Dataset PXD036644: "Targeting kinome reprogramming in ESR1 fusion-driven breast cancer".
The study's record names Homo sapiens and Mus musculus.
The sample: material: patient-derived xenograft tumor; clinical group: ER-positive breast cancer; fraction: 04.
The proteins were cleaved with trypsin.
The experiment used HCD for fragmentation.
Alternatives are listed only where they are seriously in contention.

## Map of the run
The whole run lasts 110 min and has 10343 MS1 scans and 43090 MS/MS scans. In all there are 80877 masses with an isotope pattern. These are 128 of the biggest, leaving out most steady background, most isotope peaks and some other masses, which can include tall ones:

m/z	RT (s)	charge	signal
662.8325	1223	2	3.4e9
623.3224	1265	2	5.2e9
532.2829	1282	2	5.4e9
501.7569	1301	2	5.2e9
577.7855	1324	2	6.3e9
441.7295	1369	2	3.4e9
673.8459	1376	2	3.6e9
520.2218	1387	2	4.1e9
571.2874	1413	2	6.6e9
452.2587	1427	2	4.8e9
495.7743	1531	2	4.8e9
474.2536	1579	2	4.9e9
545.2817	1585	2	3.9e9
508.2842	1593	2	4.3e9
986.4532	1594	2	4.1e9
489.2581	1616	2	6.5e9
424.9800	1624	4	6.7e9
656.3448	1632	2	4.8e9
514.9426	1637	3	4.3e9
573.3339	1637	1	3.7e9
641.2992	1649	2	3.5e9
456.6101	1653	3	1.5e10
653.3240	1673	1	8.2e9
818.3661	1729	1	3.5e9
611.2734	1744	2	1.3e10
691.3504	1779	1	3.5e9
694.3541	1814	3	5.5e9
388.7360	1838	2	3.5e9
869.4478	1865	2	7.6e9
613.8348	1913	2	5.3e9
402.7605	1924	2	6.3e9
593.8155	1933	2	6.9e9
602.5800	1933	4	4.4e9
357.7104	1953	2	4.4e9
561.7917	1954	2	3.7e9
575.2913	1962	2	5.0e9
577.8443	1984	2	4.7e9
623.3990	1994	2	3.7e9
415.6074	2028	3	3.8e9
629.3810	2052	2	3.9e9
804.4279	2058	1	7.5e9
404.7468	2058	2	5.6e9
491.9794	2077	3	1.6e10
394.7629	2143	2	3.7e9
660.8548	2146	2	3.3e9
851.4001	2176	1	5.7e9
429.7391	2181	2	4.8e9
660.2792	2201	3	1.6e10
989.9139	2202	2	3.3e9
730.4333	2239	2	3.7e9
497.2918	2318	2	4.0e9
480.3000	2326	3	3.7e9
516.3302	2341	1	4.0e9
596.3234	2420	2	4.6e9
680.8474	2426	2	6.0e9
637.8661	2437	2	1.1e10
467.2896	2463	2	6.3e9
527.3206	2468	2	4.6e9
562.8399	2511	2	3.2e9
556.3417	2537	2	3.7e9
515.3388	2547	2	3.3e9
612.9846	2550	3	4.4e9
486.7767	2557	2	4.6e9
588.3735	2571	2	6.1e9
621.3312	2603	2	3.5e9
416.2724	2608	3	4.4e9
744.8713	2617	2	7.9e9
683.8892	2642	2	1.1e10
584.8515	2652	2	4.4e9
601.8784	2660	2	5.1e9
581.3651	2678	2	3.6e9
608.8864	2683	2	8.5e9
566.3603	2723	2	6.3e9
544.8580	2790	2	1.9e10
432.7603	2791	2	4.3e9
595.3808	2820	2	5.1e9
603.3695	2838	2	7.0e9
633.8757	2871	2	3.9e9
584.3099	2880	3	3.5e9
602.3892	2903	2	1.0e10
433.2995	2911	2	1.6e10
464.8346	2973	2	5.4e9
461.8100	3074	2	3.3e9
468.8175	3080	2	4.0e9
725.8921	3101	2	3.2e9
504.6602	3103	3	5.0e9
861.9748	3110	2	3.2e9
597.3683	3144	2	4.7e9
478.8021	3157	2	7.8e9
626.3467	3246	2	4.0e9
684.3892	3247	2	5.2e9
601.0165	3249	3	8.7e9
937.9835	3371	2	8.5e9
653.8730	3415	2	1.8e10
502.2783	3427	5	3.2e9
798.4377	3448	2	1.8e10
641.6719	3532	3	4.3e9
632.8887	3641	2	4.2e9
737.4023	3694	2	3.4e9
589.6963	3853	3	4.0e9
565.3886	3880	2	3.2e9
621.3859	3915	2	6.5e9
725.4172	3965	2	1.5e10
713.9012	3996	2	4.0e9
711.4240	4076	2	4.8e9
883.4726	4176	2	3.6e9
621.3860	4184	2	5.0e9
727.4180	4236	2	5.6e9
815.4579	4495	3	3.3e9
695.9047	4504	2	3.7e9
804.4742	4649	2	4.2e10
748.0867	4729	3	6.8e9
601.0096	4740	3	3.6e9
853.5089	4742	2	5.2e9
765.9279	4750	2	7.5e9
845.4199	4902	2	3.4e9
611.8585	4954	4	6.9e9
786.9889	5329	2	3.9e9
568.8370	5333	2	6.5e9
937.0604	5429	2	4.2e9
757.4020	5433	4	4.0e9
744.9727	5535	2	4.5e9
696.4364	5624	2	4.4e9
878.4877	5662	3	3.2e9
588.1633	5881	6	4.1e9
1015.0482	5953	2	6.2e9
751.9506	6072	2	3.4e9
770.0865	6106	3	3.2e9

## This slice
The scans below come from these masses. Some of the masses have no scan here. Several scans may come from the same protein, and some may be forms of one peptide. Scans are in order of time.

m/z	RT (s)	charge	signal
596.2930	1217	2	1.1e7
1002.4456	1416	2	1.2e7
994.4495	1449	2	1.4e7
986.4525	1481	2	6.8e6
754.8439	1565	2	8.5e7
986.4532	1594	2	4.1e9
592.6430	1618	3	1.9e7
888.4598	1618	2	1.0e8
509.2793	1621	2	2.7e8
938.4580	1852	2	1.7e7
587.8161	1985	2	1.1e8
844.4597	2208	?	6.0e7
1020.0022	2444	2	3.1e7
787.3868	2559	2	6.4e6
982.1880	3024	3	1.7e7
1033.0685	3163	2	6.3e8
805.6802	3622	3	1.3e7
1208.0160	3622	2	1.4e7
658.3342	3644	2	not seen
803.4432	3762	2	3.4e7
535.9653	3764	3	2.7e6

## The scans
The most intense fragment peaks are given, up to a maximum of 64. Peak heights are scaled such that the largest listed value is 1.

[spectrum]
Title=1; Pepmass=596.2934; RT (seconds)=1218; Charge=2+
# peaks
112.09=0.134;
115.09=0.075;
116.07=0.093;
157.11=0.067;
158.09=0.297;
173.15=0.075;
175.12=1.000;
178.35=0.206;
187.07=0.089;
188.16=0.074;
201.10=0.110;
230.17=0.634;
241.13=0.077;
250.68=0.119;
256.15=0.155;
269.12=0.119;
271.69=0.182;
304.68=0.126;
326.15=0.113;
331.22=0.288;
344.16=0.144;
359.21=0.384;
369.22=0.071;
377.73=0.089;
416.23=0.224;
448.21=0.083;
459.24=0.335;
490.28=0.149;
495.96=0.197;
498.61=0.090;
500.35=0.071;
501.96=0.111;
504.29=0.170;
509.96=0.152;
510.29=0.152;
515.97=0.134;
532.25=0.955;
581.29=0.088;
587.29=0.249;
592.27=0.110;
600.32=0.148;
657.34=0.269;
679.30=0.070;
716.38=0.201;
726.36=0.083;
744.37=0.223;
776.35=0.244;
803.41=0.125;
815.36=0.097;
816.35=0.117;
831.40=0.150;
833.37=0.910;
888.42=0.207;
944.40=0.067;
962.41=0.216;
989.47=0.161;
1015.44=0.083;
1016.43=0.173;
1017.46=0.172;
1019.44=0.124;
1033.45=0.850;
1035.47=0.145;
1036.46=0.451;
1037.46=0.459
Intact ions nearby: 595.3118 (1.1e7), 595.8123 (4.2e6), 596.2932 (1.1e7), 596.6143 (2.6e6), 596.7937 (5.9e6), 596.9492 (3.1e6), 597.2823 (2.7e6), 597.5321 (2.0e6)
Hits:
#1 (+229.16)-Q(+0.98)GPSGSSGER (prob. 99%)
Ion assignments: 112.09: imm. R-NH3 | 157.11: y1-H2O | 158.09: y1-NH3 | 175.12: y1 | 230.17: cleaved tag | 331.22: a1 | 344.16: y3-NH3 | 359.21: b1 | 416.23: b2 | 448.21: y4 | 587.29: precursor-H2O 2+ | 592.27: y6 | 600.32: b4 | 657.34: b5 | 679.30: y7 | 716.38: a6 | 726.36: b6-H2O | 744.37: b6 | 776.35: y8 | 803.41: a7 | 815.36: y9-H2O | 816.35: y9-NH3 | 831.40: b7 | 833.37: y9 | 888.42: b8 | 989.47: a9 | 1017.46: b9

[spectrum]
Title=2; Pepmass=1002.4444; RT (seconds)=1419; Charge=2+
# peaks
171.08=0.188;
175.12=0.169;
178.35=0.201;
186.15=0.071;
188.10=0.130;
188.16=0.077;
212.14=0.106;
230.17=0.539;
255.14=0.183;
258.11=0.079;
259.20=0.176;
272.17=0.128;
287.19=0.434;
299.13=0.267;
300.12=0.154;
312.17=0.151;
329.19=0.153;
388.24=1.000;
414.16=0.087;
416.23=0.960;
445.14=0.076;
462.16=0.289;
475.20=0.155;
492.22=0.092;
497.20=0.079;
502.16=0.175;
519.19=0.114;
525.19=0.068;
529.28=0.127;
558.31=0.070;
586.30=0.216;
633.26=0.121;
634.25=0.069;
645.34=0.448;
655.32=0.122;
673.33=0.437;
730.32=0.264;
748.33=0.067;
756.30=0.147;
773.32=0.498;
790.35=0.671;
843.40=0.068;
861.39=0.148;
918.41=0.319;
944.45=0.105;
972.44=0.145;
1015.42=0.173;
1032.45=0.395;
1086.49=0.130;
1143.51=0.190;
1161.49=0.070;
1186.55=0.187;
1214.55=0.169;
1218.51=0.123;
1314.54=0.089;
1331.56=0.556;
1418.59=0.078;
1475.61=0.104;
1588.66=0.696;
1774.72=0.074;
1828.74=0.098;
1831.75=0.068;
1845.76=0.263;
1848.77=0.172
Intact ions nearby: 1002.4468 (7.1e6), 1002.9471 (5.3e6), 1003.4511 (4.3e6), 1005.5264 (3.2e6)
Hits:
#1 (+229.16)-GEP(+15.99)GSP(+15.99)GENGAP(+15.99)GQM(+15.99)GP(+15.99)R (prob. 75%)
#2 anything else (prob. 25%)
Ion assignments: 171.08: P(+15.99)G internal | 175.12: y1 | 230.17: cleaved tag | 258.11: P(+15.99)GS internal | 259.20: a1 | 287.19: b1 | 299.13: P(+15.99)GQ internal | 300.12: EP(+15.99)G internal | 388.24: a2 | 414.16: P(+15.99)GEN internal | 416.23: b2 | 475.20: y4-NH3 | 492.22: y4 | 529.28: b3 | 558.31: a4 | 586.30: b4 | 645.34: a5 | 655.32: b5-H2O | 673.33: b5 | 773.32: y7-NH3 | 790.35: y7 | 843.40: b7 | 861.39: y8 | 918.41: y9 | 944.45: a8 | 972.44: b8 | 1015.42: y10-NH3 | 1032.45: y10 | 1086.49: b9 | 1143.51: b10 | 1161.49: y11 | 1186.55: a11 | 1214.55: b11 | 1218.51: y12 | 1314.54: y13-NH3 | 1331.56: y13 | 1418.59: y14 | 1475.61: y15 | 1588.66: y16

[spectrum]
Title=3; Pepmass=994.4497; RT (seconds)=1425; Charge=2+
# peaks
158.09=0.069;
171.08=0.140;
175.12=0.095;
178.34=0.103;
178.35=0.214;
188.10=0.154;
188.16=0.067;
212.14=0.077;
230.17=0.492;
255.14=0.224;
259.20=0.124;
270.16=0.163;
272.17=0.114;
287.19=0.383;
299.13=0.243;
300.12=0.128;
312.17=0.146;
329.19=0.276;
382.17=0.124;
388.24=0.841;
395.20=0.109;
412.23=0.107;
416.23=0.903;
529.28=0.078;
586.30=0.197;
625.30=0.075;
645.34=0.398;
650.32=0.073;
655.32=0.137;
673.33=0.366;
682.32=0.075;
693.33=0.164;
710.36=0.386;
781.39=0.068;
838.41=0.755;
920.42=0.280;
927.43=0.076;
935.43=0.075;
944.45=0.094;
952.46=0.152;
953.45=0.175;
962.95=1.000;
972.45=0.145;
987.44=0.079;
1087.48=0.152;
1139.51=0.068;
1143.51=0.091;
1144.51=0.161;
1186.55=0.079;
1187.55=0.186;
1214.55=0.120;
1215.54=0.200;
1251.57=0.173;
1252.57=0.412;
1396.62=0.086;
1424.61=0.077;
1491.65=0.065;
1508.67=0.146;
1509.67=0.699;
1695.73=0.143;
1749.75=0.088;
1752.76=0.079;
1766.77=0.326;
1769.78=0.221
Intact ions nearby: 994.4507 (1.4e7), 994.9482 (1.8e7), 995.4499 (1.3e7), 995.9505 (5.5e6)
Hits:
#1 (+229.16)-GEP(+15.99)GSP(+15.99)GENGAP(+15.99)GQM(+15.99)GPR (prob. 75%)
#2 anything else (prob. 25%)
Ion assignments: 158.09: y1-NH3 | 175.12: y1 | 230.17: cleaved tag | 255.14: y2-NH3 | 259.20: a1 | 272.17: y2 | 287.19: b1 | 299.13: P(+15.99)GQ internal | 300.12: EP(+15.99)G internal | 312.17: y3-NH3 | 329.19: y3 | 388.24: a2 | 412.23: y4-CH4SO | 416.23: b2 | 529.28: b3 | 586.30: b4 | 645.34: a5 | 655.32: b5-H2O | 673.33: b5 | 710.36: y7-CH4SO | 781.39: y8-CH4SO | 838.41: y9-CH4SO | 944.45: a8 | 952.46: y10-CH4SO | 953.45: y10-CH4SO isotope | 972.45: b8 | 1143.51: b10 | 1186.55: a11 | 1214.55: b11 | 1251.57: y13-CH4SO | 1508.67: y16-CH4SO

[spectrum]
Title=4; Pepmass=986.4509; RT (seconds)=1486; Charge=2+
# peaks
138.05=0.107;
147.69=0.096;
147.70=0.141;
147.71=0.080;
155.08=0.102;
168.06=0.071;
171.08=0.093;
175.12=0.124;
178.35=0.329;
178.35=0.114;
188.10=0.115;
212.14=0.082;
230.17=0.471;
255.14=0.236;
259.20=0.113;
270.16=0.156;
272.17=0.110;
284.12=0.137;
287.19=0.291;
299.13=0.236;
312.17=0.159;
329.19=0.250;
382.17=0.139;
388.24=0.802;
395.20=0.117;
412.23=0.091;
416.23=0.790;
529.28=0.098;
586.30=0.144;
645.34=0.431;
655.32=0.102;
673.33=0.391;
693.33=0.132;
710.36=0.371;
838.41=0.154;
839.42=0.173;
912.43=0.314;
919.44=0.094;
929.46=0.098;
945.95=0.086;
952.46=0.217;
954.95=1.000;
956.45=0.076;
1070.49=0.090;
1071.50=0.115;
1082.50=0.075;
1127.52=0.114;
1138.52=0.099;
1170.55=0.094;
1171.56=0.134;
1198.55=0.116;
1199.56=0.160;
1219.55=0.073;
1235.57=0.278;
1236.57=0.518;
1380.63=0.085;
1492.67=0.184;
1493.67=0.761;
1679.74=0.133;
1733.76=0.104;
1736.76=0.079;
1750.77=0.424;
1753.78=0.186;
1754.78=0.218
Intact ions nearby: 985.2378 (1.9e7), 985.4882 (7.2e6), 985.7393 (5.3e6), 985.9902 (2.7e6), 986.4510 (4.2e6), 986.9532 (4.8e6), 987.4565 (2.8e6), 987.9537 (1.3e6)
Hits:
#1 (+229.16)-GEP(+15.99)GSPGENGAP(+15.99)GQM(+15.99)GPR (prob. 75%)
#2 anything else (prob. 25%)
Ion assignments: 175.12: y1 | 230.17: cleaved tag | 255.14: y2-NH3 | 259.20: a1 | 272.17: y2 | 284.12: PGE internal | 287.19: b1 | 299.13: P(+15.99)GQ internal | 312.17: y3-NH3 | 329.19: y3 | 388.24: a2 | 412.23: y4-CH4SO | 416.23: b2 | 529.28: b3 | 586.30: b4 | 645.34: a5 | 655.32: b5-H2O | 673.33: b5 | 710.36: y7-CH4SO | 838.41: y9-CH4SO | 952.46: y10-CH4SO | 956.45: b8 | 1070.49: b9 | 1071.50: b9 isotope | 1127.52: b10 | 1138.52: y12-CH4SO | 1170.55: a11 | 1171.56: a11 isotope | 1198.55: b11 | 1199.56: b11 isotope | 1235.57: y13-CH4SO | 1492.67: y16-CH4SO

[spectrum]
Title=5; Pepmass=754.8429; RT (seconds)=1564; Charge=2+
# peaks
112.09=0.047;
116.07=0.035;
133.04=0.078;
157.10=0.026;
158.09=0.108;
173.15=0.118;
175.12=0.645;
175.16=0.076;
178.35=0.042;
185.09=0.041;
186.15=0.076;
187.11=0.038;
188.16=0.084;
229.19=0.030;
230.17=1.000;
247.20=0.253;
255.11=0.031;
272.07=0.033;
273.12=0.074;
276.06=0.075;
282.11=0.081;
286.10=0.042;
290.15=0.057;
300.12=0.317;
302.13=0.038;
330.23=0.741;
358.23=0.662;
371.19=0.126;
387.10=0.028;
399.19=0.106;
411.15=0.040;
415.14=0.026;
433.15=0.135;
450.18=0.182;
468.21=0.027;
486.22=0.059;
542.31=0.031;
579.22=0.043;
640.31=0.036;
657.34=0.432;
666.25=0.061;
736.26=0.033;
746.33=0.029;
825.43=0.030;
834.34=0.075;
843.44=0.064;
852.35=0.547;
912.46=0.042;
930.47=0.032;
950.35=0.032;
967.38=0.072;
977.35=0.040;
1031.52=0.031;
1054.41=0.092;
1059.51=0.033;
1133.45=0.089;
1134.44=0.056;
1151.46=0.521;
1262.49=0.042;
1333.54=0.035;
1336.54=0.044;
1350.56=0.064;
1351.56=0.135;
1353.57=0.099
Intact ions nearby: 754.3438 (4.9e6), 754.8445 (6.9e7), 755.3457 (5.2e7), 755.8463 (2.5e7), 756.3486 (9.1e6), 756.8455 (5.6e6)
Hits:
#1 (+229.16)-QPSDVSSEC(+57.02)DR (prob. 99%)
Ion assignments: 112.09: imm. R-NH3 | 133.04: imm. C(cam) | 157.10: PS-CO internal | 158.09: y1-NH3 | 175.12: y1 | 185.09: PS internal | 187.11: VS internal | 230.17: cleaved tag | 273.12: y2-NH3 | 276.06: C(+57.02)D internal | 282.11: PSD-H2O internal | 290.15: y2 | 300.12: PSD internal | 302.13: SDV internal | 330.23: a1 | 358.23: b1 | 399.19: PSDV internal | 433.15: y3-NH3 | 450.18: y3 | 486.22: PSDVS internal | 542.31: b3 | 579.22: y4 | 640.31: b4-NH3 | 657.34: b4 | 666.25: y5 | 736.26: y6-NH3 | 746.33: precursor-NH3 2+ | 825.43: b6-H2O | 834.34: y7-H2O | 843.44: b6 | 852.35: y7 | 912.46: b7-H2O | 930.47: b7 | 950.35: y8-NH3 | 967.38: y8 | 1031.52: a8 | 1054.41: y9 | 1059.51: b8 | 1133.45: y10-H2O | 1134.44: y10-NH3 | 1151.46: y10

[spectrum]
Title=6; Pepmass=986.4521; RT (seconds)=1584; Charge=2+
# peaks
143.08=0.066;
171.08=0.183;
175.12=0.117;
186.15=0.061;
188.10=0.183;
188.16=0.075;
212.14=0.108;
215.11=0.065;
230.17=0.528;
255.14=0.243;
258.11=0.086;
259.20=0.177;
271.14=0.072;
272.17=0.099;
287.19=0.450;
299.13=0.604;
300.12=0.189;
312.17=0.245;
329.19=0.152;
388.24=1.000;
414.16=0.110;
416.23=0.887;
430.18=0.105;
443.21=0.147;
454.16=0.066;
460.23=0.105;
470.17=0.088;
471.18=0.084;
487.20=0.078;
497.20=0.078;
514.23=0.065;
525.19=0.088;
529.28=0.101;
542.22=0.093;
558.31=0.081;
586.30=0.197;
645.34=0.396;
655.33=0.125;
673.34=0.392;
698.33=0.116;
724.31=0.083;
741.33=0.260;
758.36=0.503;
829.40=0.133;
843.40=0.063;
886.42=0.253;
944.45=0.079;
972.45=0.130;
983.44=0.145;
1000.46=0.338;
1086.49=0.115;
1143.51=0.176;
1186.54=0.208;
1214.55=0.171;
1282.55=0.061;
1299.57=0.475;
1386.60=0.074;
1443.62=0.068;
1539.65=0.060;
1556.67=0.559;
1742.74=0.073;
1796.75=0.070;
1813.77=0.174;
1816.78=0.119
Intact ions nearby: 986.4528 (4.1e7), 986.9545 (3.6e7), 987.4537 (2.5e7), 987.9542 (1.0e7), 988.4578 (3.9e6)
Hits:
#1 (+229.16)-GEP(+15.99)GSP(+15.99)GENGAP(+15.99)GQMGPR (prob. 75%)
#2 anything else (prob. 25%)
Ion assignments: 143.08: P(+15.99)G-CO internal | 171.08: P(+15.99)G internal | 175.12: y1 | 230.17: cleaved tag | 255.14: y2-NH3 | 258.11: P(+15.99)GS internal | 259.20: a1 | 272.17: y2 | 287.19: b1 | 299.13: P(+15.99)GQ internal | 300.12: EP(+15.99)G internal | 312.17: y3-NH3 | 329.19: y3 | 388.24: a2 | 414.16: P(+15.99)GEN internal | 416.23: b2 | 430.18: P(+15.99)GQM internal | 443.21: y4-NH3 | 460.23: y4 | 471.18: P(+15.99)GENG internal | 487.20: P(+15.99)GQMG internal | 529.28: b3 | 542.22: P(+15.99)GENGA internal | 558.31: a4 | 586.30: b4 | 645.34: a5 | 655.33: b5-H2O | 673.34: b5 | 741.33: y7-NH3 | 758.36: y7 | 829.40: y8 | 843.40: b7 | 886.42: y9 | 944.45: a8 | 972.45: b8 | 983.44: y10-NH3 | 1000.46: y10 | 1086.49: b9 | 1143.51: b10 | 1214.55: b11 | 1282.55: y13-NH3 | 1299.57: y13 | 1386.60: y14 | 1443.62: y15 | 1539.65: y16-NH3 | 1556.67: y16

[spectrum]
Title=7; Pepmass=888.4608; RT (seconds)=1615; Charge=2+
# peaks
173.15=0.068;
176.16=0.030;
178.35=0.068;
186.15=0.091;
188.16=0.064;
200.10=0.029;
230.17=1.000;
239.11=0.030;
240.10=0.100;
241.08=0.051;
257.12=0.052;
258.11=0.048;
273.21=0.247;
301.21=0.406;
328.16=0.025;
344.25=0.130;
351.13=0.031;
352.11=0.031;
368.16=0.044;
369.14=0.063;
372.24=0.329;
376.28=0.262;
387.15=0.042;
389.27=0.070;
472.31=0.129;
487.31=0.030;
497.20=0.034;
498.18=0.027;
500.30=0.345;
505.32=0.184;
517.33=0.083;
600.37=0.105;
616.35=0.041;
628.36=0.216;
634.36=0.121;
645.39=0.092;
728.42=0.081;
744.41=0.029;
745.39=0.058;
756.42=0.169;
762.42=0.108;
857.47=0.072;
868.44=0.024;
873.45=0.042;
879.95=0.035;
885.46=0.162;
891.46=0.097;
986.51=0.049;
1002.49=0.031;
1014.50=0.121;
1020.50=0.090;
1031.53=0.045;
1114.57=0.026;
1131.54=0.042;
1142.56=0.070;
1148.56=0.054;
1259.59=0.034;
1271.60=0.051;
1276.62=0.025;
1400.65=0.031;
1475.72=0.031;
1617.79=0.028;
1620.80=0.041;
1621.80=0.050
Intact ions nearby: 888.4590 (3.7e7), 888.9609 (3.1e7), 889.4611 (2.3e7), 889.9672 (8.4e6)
Hits:
#1 (+229.16)-AAQQQEEQEEK(+229.16) (prob. 99%)
Ion assignments: 200.10: AQ internal | 230.17: cleaved tag | 240.10: QE-H2O internal | 257.12: QQ internal | 258.11: QE internal | 273.21: a1 | 301.21: b1 | 328.16: AQQ internal | 344.25: a2 | 369.14: QEE-H2O internal | 372.24: b2 | 376.28: y1 | 387.15: QEE internal | 472.31: a3 | 487.31: y2-H2O | 500.30: b3 | 505.32: y2 | 600.37: a4 | 616.35: y3-H2O | 628.36: b4 | 634.36: y3 | 728.42: a5 | 744.41: y4-H2O | 745.39: y4-NH3 | 756.42: b5 | 762.42: y4 | 857.47: a6 | 868.44: b6-NH3 | 873.45: y5-H2O | 879.95: precursor-NH3 2+ | 885.46: b6 | 891.46: y5 | 986.51: a7 | 1002.49: y6-H2O | 1014.50: b7 | 1020.50: y6 | 1114.57: a8 | 1131.54: y7-NH3 | 1142.56: b8 | 1148.56: y7 | 1259.59: y8-NH3 | 1271.60: b9 | 1276.62: y8 | 1400.65: b10 | 1475.72: y10

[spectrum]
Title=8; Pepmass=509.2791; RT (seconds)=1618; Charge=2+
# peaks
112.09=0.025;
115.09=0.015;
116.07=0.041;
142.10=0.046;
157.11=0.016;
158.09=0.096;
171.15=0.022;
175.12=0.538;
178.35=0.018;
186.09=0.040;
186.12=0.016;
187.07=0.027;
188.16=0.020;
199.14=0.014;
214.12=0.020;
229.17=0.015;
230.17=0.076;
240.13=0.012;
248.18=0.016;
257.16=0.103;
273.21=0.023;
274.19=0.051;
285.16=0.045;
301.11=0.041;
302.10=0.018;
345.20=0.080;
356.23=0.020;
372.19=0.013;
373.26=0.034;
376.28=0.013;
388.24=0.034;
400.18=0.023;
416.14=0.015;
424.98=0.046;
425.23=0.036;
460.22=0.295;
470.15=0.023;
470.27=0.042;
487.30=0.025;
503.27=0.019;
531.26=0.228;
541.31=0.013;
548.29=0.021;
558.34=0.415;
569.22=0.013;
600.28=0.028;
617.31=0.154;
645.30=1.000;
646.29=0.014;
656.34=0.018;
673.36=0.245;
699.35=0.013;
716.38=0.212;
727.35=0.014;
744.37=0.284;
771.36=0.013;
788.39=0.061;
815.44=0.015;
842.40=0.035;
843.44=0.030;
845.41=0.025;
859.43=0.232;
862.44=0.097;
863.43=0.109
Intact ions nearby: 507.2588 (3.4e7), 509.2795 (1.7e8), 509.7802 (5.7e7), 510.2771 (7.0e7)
Hits:
#1 (+229.16)-DDANVVR (prob. 99%)
Ion assignments: 112.09: imm. R-NH3 | 157.11: y1-H2O | 158.09: y1-NH3 | 171.15: VV-CO internal | 175.12: y1 | 186.09: AN internal | 186.12: NV-CO internal | 187.07: DA internal | 199.14: VV internal | 214.12: NV internal | 230.17: cleaved tag | 257.16: y2-NH3 | 274.19: y2 | 285.16: ANV internal | 301.11: DAN internal | 345.20: b1 | 356.23: y3-NH3 | 373.26: y3 | 400.18: DANV internal | 460.22: b2 | 470.27: y4-NH3 | 487.30: y4 | 503.27: a3 | 531.26: b3 | 541.31: y5-NH3 | 558.34: y5 | 617.31: a4 | 645.30: b4 | 656.34: y6-NH3 | 673.36: y6 | 716.38: a5 | 727.35: b5-NH3 | 744.37: b5 | 815.44: a6 | 843.44: b6

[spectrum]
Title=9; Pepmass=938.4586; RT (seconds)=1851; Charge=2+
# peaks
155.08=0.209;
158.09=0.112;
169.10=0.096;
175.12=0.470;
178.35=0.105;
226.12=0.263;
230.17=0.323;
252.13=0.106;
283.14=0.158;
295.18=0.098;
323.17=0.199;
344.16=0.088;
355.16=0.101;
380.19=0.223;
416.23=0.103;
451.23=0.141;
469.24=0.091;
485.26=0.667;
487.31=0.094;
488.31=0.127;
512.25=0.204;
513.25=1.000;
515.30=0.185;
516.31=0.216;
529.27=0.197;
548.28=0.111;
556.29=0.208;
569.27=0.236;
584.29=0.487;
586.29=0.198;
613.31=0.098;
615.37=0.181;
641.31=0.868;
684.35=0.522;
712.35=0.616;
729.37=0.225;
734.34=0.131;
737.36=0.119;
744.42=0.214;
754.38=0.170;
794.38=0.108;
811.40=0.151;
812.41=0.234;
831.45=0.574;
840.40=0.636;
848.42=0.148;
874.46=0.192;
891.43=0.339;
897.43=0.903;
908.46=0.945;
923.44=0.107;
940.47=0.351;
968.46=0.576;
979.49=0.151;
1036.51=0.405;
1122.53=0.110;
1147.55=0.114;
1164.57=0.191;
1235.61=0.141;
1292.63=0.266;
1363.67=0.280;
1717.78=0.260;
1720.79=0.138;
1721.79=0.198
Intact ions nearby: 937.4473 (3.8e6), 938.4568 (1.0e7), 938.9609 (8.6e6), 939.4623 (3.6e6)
Hits:
#1 (+229.16)-D(-18.01)GEAGAQGAPGPAGPAGER (prob. 80%)
#2 (+229.16)-DGE(-18.01)AGAQGAPGPAGPAGER (prob. 5%)
Ion assignments for the leading candidate: 155.08: PG internal | 158.09: y1-NH3 | 169.10: AP internal | 175.12: y1 | 226.12: GAP internal | 230.17: cleaved tag | 252.13: PGP internal | 283.14: GAPG internal | 323.17: APGP internal | 344.16: y3-NH3 | 355.16: PAGE internal | 380.19: PGPAG internal | 451.23: PAGPAG internal | 485.26: a3 | 512.25: y5-NH3 | 513.25: b3 | 529.27: y5 | 556.29: a4 | 569.27: y6-NH3 | 584.29: b4 | 586.29: y6 | 613.31: a5 | 641.31: b5 | 684.35: a6 | 712.35: b6 | 737.36: y8-NH3 | 754.38: y8 | 794.38: y9-NH3 | 811.40: y9 | 812.41: a7 | 840.40: b7 | 891.43: y10-NH3 | 897.43: b8 | 908.46: y10 | 940.47: a9 | 968.46: b9 | 979.49: y11 | 1036.51: y12 | 1122.53: b11 | 1147.55: y13-NH3 | 1164.57: y13 | 1235.61: y14 | 1292.63: y15 | 1363.67: y16

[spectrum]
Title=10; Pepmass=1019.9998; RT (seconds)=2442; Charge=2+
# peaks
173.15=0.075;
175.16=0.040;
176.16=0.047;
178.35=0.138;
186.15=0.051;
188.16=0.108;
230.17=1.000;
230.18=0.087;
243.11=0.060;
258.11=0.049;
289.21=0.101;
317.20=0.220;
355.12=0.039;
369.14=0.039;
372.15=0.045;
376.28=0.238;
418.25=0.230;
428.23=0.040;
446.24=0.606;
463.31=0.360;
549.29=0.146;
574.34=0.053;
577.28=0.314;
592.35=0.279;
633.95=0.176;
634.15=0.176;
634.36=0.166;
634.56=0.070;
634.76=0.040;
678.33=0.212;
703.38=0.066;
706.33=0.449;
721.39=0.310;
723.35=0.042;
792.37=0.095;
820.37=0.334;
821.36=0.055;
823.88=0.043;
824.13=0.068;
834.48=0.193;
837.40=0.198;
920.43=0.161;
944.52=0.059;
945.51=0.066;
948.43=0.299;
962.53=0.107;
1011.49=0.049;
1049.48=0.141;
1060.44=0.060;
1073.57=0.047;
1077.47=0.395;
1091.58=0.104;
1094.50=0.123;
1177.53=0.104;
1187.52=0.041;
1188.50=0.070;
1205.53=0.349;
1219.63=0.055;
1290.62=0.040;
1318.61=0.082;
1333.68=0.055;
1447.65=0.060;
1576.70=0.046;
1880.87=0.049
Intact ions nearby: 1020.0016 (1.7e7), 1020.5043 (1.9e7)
Hits:
#1 (+229.16)-SEMENQEQIEESK(+229.16) (prob. 99%)
Ion assignments: 230.17: cleaved tag | 243.11: NQ internal | 258.11: QE internal | 289.21: a1 | 317.20: b1 | 372.15: ENQ internal | 376.28: y1 | 418.25: a2 | 428.23: b2-H2O | 446.24: b2 | 463.31: y2 | 549.29: a3 | 574.34: y3-H2O | 577.28: b3 | 592.35: y3 | 678.33: a4 | 703.38: y4-H2O | 706.33: b4 | 721.39: y4 | 723.35: y10-NH3 2+ | 792.37: a5 | 820.37: b5 | 834.48: y5 | 920.43: a6 | 944.52: y6-H2O | 945.51: y6-NH3 | 948.43: b6 | 962.53: y6 | 1011.49: precursor-NH3 2+ | 1049.48: a7 | 1060.44: b7-NH3 | 1073.57: y7-H2O | 1077.47: b7 | 1091.58: y7 | 1177.53: a8 | 1187.52: b8-H2O | 1188.50: b8-NH3 | 1205.53: b8 | 1219.63: y8 | 1290.62: a9 | 1318.61: b9 | 1333.68: y9 | 1447.65: b10 | 1576.70: b11

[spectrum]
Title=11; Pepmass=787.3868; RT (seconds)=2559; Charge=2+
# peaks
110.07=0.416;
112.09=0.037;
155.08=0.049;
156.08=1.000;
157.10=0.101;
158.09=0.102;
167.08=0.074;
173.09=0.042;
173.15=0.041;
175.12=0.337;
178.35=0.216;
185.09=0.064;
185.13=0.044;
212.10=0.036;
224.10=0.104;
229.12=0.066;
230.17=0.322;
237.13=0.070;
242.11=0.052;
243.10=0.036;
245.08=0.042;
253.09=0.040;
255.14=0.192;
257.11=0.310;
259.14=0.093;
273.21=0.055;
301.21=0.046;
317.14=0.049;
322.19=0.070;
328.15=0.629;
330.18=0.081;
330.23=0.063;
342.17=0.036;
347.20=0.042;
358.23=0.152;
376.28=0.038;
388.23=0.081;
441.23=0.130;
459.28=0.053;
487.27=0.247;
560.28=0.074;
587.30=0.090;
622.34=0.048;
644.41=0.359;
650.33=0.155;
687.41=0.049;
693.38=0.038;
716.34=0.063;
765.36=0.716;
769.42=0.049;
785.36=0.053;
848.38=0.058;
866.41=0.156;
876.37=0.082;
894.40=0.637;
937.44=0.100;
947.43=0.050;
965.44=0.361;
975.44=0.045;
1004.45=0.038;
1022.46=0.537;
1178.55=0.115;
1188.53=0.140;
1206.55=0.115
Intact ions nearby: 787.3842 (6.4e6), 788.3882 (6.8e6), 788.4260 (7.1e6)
Hits:
#1 (+229.16)-QEYDEAGPSIVH (prob. 99%)
Ion assignments: 110.07: imm. H | 155.08: GP internal | 156.08: y1 | 157.10: PS-CO internal | 167.08: PS-H2O internal | 185.09: PS internal | 224.10: GPS-H2O internal | 230.17: cleaved tag | 237.13: y2-H2O | 242.11: GPS internal | 245.08: DE internal | 255.14: y2 | 330.23: a1 | 358.23: b1 | 459.28: a2 | 487.27: b2 | 622.34: a3 | 650.33: b3 | 765.36: b4 | 866.41: a5 | 894.40: b5 | 937.44: a6 | 947.43: b6-H2O | 965.44: b6 | 1004.45: b7-H2O | 1022.46: b7 | 1178.55: a9 | 1188.53: b9-H2O | 1206.55: b9

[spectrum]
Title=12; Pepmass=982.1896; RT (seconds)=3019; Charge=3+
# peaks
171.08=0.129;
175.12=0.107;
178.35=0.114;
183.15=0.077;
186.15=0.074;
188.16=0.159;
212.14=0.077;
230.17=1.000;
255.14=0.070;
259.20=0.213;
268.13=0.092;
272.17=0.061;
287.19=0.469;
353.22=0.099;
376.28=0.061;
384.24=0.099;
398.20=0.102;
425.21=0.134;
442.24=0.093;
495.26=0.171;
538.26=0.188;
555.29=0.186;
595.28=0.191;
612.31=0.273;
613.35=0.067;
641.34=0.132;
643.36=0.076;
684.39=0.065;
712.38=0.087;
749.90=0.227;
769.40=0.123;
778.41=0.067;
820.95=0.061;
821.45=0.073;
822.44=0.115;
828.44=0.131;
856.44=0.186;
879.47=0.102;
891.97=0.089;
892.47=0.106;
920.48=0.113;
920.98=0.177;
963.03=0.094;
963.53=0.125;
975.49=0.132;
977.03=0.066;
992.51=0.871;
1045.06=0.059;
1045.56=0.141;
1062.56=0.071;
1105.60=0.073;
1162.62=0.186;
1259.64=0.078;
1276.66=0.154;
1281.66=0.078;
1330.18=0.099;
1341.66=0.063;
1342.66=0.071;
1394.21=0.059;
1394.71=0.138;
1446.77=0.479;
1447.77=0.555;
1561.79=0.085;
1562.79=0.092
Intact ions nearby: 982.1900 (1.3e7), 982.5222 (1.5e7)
Hits:
#1 (+229.16)-GPP(+15.99)GSAGSP(+15.99)GK(+229.16)DGLNGLP(+15.99)GPIGP(+15.99)P(+15.99)GPR (prob. 70%)
#2 anything else (prob. 30%)
Ion assignments: 171.08: P(+15.99)G internal | 175.12: y1 | 230.17: cleaved tag | 255.14: y2-NH3 | 259.20: a1 | 268.13: PP(+15.99)G internal | 272.17: y2 | 287.19: b1 | 384.24: b2 | 398.20: NGLP(+15.99) internal | 425.21: y4-NH3 | 442.24: y4 | 538.26: y5-NH3 | 555.29: y5 | 595.28: y6-NH3 | 612.31: y6 | 613.35: a5 | 641.34: b5 | 643.36: P(+15.99)GK(+229.16)D internal | 684.39: a6 | 712.38: b6 | 749.90: b12 2+ | 769.40: b7 | 778.41: b13 2+ | 822.44: y8 | 828.44: a8 | 856.44: b8 | 879.47: y9 | 891.97: b15 2+ | 892.47: b15 2+ isotope | 920.48: b16 2+ | 920.98: b16 2+ isotope | 975.49: y10-NH3 | 977.03: b17 2+ | 992.51: y10 | 1045.06: y19 2+ | 1045.56: y19 2+ isotope | 1105.60: y11 | 1162.62: y12 | 1259.64: y13-NH3 | 1276.66: y13 | 1446.77: y15 | 1447.77: y15 isotope | 1561.79: y16 | 1562.79: y16 isotope

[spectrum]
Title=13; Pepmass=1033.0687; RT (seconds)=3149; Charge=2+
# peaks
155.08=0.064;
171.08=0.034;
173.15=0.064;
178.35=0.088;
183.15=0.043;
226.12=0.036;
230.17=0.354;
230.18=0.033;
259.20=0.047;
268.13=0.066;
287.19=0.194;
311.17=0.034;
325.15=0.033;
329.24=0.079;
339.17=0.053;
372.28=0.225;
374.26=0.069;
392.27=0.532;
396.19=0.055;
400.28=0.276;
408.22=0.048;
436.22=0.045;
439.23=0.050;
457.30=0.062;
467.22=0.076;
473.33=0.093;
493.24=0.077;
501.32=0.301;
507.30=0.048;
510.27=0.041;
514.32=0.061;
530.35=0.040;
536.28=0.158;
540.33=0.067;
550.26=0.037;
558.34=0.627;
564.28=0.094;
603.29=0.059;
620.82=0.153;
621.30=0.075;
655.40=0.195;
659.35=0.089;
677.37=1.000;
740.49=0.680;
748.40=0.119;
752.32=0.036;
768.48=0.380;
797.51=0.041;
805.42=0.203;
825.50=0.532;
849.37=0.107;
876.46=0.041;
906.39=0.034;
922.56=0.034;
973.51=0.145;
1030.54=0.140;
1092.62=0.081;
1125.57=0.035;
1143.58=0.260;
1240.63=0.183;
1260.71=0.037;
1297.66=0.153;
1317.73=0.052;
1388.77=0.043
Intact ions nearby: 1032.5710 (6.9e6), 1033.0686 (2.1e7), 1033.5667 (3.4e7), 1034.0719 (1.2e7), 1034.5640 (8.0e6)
Hits: not identified

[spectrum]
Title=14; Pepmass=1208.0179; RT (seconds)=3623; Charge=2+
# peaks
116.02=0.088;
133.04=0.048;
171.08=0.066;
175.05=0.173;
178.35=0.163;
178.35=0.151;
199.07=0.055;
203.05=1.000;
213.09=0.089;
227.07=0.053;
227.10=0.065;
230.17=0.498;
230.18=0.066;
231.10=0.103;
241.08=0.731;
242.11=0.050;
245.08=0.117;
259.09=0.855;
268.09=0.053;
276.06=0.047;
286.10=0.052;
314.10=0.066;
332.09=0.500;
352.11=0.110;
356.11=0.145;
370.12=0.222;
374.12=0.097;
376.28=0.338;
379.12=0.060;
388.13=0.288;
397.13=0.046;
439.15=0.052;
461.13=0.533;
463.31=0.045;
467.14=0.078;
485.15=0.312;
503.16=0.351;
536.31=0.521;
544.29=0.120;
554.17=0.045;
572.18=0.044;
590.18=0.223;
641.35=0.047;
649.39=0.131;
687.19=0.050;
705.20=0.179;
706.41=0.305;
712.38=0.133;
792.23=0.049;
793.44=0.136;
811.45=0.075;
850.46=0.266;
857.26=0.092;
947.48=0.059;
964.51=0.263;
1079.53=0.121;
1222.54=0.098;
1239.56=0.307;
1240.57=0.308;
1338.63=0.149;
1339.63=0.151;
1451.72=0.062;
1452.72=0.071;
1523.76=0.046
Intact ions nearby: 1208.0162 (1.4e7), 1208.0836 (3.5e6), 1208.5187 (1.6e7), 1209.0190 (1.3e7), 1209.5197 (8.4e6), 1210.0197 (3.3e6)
Hits:
#1 (+42.01)-C(+57.02)EEEDSTALVC(+57.02)DNGSGLC(+57.02)K(+229.16) (prob. 99%)
Ion assignments: 133.04: imm. C(cam) | 175.05: a1 | 203.05: b1 | 227.07: ED-H2O internal | 230.17: cleaved tag | 231.10: EE-CO internal | 241.08: EE-H2O internal | 245.08: ED internal | 259.09: EE internal | 276.06: C(+57.02)D internal | 332.09: b2 | 356.11: EED-H2O internal | 370.12: EEE-H2O internal | 374.12: EED internal | 376.28: y1 | 388.13: EEE internal | 461.13: b3 | 503.16: EEED internal | 536.31: y2 | 590.18: b4 | 649.39: y3 | 687.19: b5-H2O | 705.20: b5 | 706.41: y4 | 792.23: b6 | 793.44: y5 | 850.46: y6 | 947.48: y7-NH3 | 964.51: y7 | 1079.53: y8 | 1222.54: y9-NH3 | 1239.56: y9 | 1240.57: y9 isotope | 1338.63: y10 | 1339.63: y10 isotope | 1451.72: y11 | 1452.72: y11 isotope

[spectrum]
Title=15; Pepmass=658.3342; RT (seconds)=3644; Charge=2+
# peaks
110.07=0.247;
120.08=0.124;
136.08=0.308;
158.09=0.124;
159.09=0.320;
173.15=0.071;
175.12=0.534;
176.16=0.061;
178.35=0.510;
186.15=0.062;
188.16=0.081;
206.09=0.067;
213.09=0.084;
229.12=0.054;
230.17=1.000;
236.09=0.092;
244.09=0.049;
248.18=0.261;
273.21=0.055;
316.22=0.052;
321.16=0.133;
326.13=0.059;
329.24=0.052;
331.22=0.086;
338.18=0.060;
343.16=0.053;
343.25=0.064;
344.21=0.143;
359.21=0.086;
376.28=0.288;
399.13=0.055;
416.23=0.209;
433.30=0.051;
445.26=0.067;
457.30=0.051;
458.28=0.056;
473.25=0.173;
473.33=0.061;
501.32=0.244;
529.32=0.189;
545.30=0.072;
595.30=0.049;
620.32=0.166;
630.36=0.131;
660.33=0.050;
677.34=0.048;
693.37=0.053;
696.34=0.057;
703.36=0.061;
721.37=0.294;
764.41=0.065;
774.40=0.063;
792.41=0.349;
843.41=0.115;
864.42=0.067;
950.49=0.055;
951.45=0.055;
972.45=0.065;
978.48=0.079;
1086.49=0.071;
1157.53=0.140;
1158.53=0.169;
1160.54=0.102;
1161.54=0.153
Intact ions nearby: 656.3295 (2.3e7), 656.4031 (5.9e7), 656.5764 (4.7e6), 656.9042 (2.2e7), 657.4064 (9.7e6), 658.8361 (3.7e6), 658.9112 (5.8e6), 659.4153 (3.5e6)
Hits:
#1 (+229.16)-NEFTAWYR (prob. 99%)
Ion assignments: 120.08: imm. F | 136.08: imm. Y | 158.09: y1-NH3 | 159.09: imm. W | 175.12: y1 | 230.17: cleaved tag | 316.22: a1 | 321.16: y2-NH3 | 338.18: y2 | 344.21: b1 | 445.26: a2 | 473.25: b2 | 595.30: y4 | 620.32: b3 | 693.37: a4 | 696.34: y5 | 703.36: b4-H2O | 721.37: b4 | 764.41: a5 | 774.40: b5-H2O | 792.41: b5 | 843.41: y6 | 950.49: a6 | 972.45: y7 | 978.48: b6

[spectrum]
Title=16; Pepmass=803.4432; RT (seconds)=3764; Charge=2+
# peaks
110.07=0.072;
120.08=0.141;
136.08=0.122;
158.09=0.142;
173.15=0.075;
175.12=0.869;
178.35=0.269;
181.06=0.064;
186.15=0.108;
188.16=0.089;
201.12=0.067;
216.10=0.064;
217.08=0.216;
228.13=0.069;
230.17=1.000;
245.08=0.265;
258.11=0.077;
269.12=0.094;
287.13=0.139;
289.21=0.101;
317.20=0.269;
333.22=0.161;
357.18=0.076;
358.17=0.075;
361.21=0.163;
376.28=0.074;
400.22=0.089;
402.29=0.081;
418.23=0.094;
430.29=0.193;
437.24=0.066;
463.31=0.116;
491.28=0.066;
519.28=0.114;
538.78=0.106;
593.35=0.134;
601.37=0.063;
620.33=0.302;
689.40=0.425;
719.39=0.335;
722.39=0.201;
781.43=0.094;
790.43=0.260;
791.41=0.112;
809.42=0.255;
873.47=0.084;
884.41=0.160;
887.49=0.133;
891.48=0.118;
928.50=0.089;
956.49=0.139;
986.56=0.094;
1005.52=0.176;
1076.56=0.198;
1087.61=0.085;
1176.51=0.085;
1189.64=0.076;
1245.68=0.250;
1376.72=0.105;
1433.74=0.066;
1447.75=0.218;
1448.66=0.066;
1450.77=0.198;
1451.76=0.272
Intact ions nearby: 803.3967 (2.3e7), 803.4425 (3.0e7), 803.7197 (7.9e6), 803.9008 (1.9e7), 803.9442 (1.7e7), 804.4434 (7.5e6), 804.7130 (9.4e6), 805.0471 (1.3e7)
Hits:
#1 (+229.16)-MGTTVATNALLER (prob. 99%)
Ion assignments: 158.09: y1-NH3 | 175.12: y1 | 230.17: cleaved tag | 287.13: y2-NH3 | 333.22: a1 | 358.17: ATNA internal | 361.21: b1 | 400.22: b2-H2O | 418.23: b2 | 491.28: a3 | 519.28: b3 | 601.37: y5 | 620.33: b4 | 719.39: b5 | 790.43: b6 | 873.47: b7-H2O | 887.49: y8 | 891.48: b7 | 986.56: y9 | 1005.52: b8 | 1076.56: b9 | 1087.61: y10 | 1189.64: b10 | 1245.68: y12
Probable co-eluting peptide: (+229.16)-SLYESFVSSSDR, charge 2, m/z 803.40; its peaks: 430.29: b2 | 593.35: b3 | 722.39: b4 | 809.42: b5 | 884.41: y8 | 956.49: b6 | 1176.51: y10

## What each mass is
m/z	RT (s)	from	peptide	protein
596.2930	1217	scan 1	(+229.16)-Q(+0.98)GPSGSSGER	Col1a1
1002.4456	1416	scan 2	(+229.16)-GEP(+15.99)GSP(+15.99)GENGAP(+15.99)GQM(+15.99)GP(+15.99)R (uncertain)	Col1a1, if the peptide is right
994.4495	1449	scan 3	(+229.16)-GEP(+15.99)GSP(+15.99)GENGAP(+15.99)GQM(+15.99)GPR (uncertain)	Col1a1, if the peptide is right
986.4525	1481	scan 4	(+229.16)-GEP(+15.99)GSPGENGAP(+15.99)GQM(+15.99)GPR (uncertain)	Col1a1, if the peptide is right
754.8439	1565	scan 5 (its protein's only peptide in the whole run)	(+229.16)-QPSDVSSEC(+57.02)DR	BCL2L11 (rests on one peptide)
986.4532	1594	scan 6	(+229.16)-GEP(+15.99)GSP(+15.99)GENGAP(+15.99)GQMGPR (uncertain)	Col1a1, if the peptide is right
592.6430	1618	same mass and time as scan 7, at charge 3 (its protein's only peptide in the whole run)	(+229.16)-AAQQQEEQEEK(+229.16)	IGBP1 (rests on one peptide)
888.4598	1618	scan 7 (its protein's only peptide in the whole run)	(+229.16)-AAQQQEEQEEK(+229.16)	IGBP1 (rests on one peptide)
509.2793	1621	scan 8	(+229.16)-DDANVVR	Col1a1
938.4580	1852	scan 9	(+229.16)-D(-18.01)GEAGAQGAPGPAGPAGER (site uncertain)	Col1a1
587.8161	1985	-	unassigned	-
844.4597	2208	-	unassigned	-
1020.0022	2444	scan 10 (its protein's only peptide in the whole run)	(+229.16)-SEMENQEQIEESK(+229.16)	Tmx3 (rests on one peptide)
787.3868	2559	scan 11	(+229.16)-QEYDEAGPSIVH	ACTA2 (or a close relative)
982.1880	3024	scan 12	(+229.16)-GPP(+15.99)GSAGSP(+15.99)GK(+229.16)DGLNGLP(+15.99)GPIGP(+15.99)P(+15.99)GPR (uncertain)	Col1a1, if the peptide is right
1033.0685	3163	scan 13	unassigned	-
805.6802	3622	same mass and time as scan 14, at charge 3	(+42.01)-C(+57.02)EEEDSTALVC(+57.02)DNGSGLC(+57.02)K(+229.16)	ACTA2
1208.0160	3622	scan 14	(+42.01)-C(+57.02)EEEDSTALVC(+57.02)DNGSGLC(+57.02)K(+229.16)	ACTA2
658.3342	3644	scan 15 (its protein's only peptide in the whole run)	(+229.16)-NEFTAWYR	SMIM26 (rests on one peptide)
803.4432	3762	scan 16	(+229.16)-MGTTVATNALLER	OPLAH
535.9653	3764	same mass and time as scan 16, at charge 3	(+229.16)-MGTTVATNALLER	OPLAH

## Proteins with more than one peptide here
- Scans 1, 8 and 9: 3 peptides of Collagen alpha-1(I) chain (Col1a1, P11087, Mus musculus). These scans cover residues 602-620, 974-983 and 1208-1214 of its 1453 residues. Scans 2, 3, 4, 6 and 12 may belong here too.
- Scans 11 and 14: 2 peptides of Actin, aortic smooth muscle (ACTA2, P62736, Homo sapiens). These scans cover residues 2-20 and 362-373 of its 377 residues. 1 of the peptides could also come from a close relative.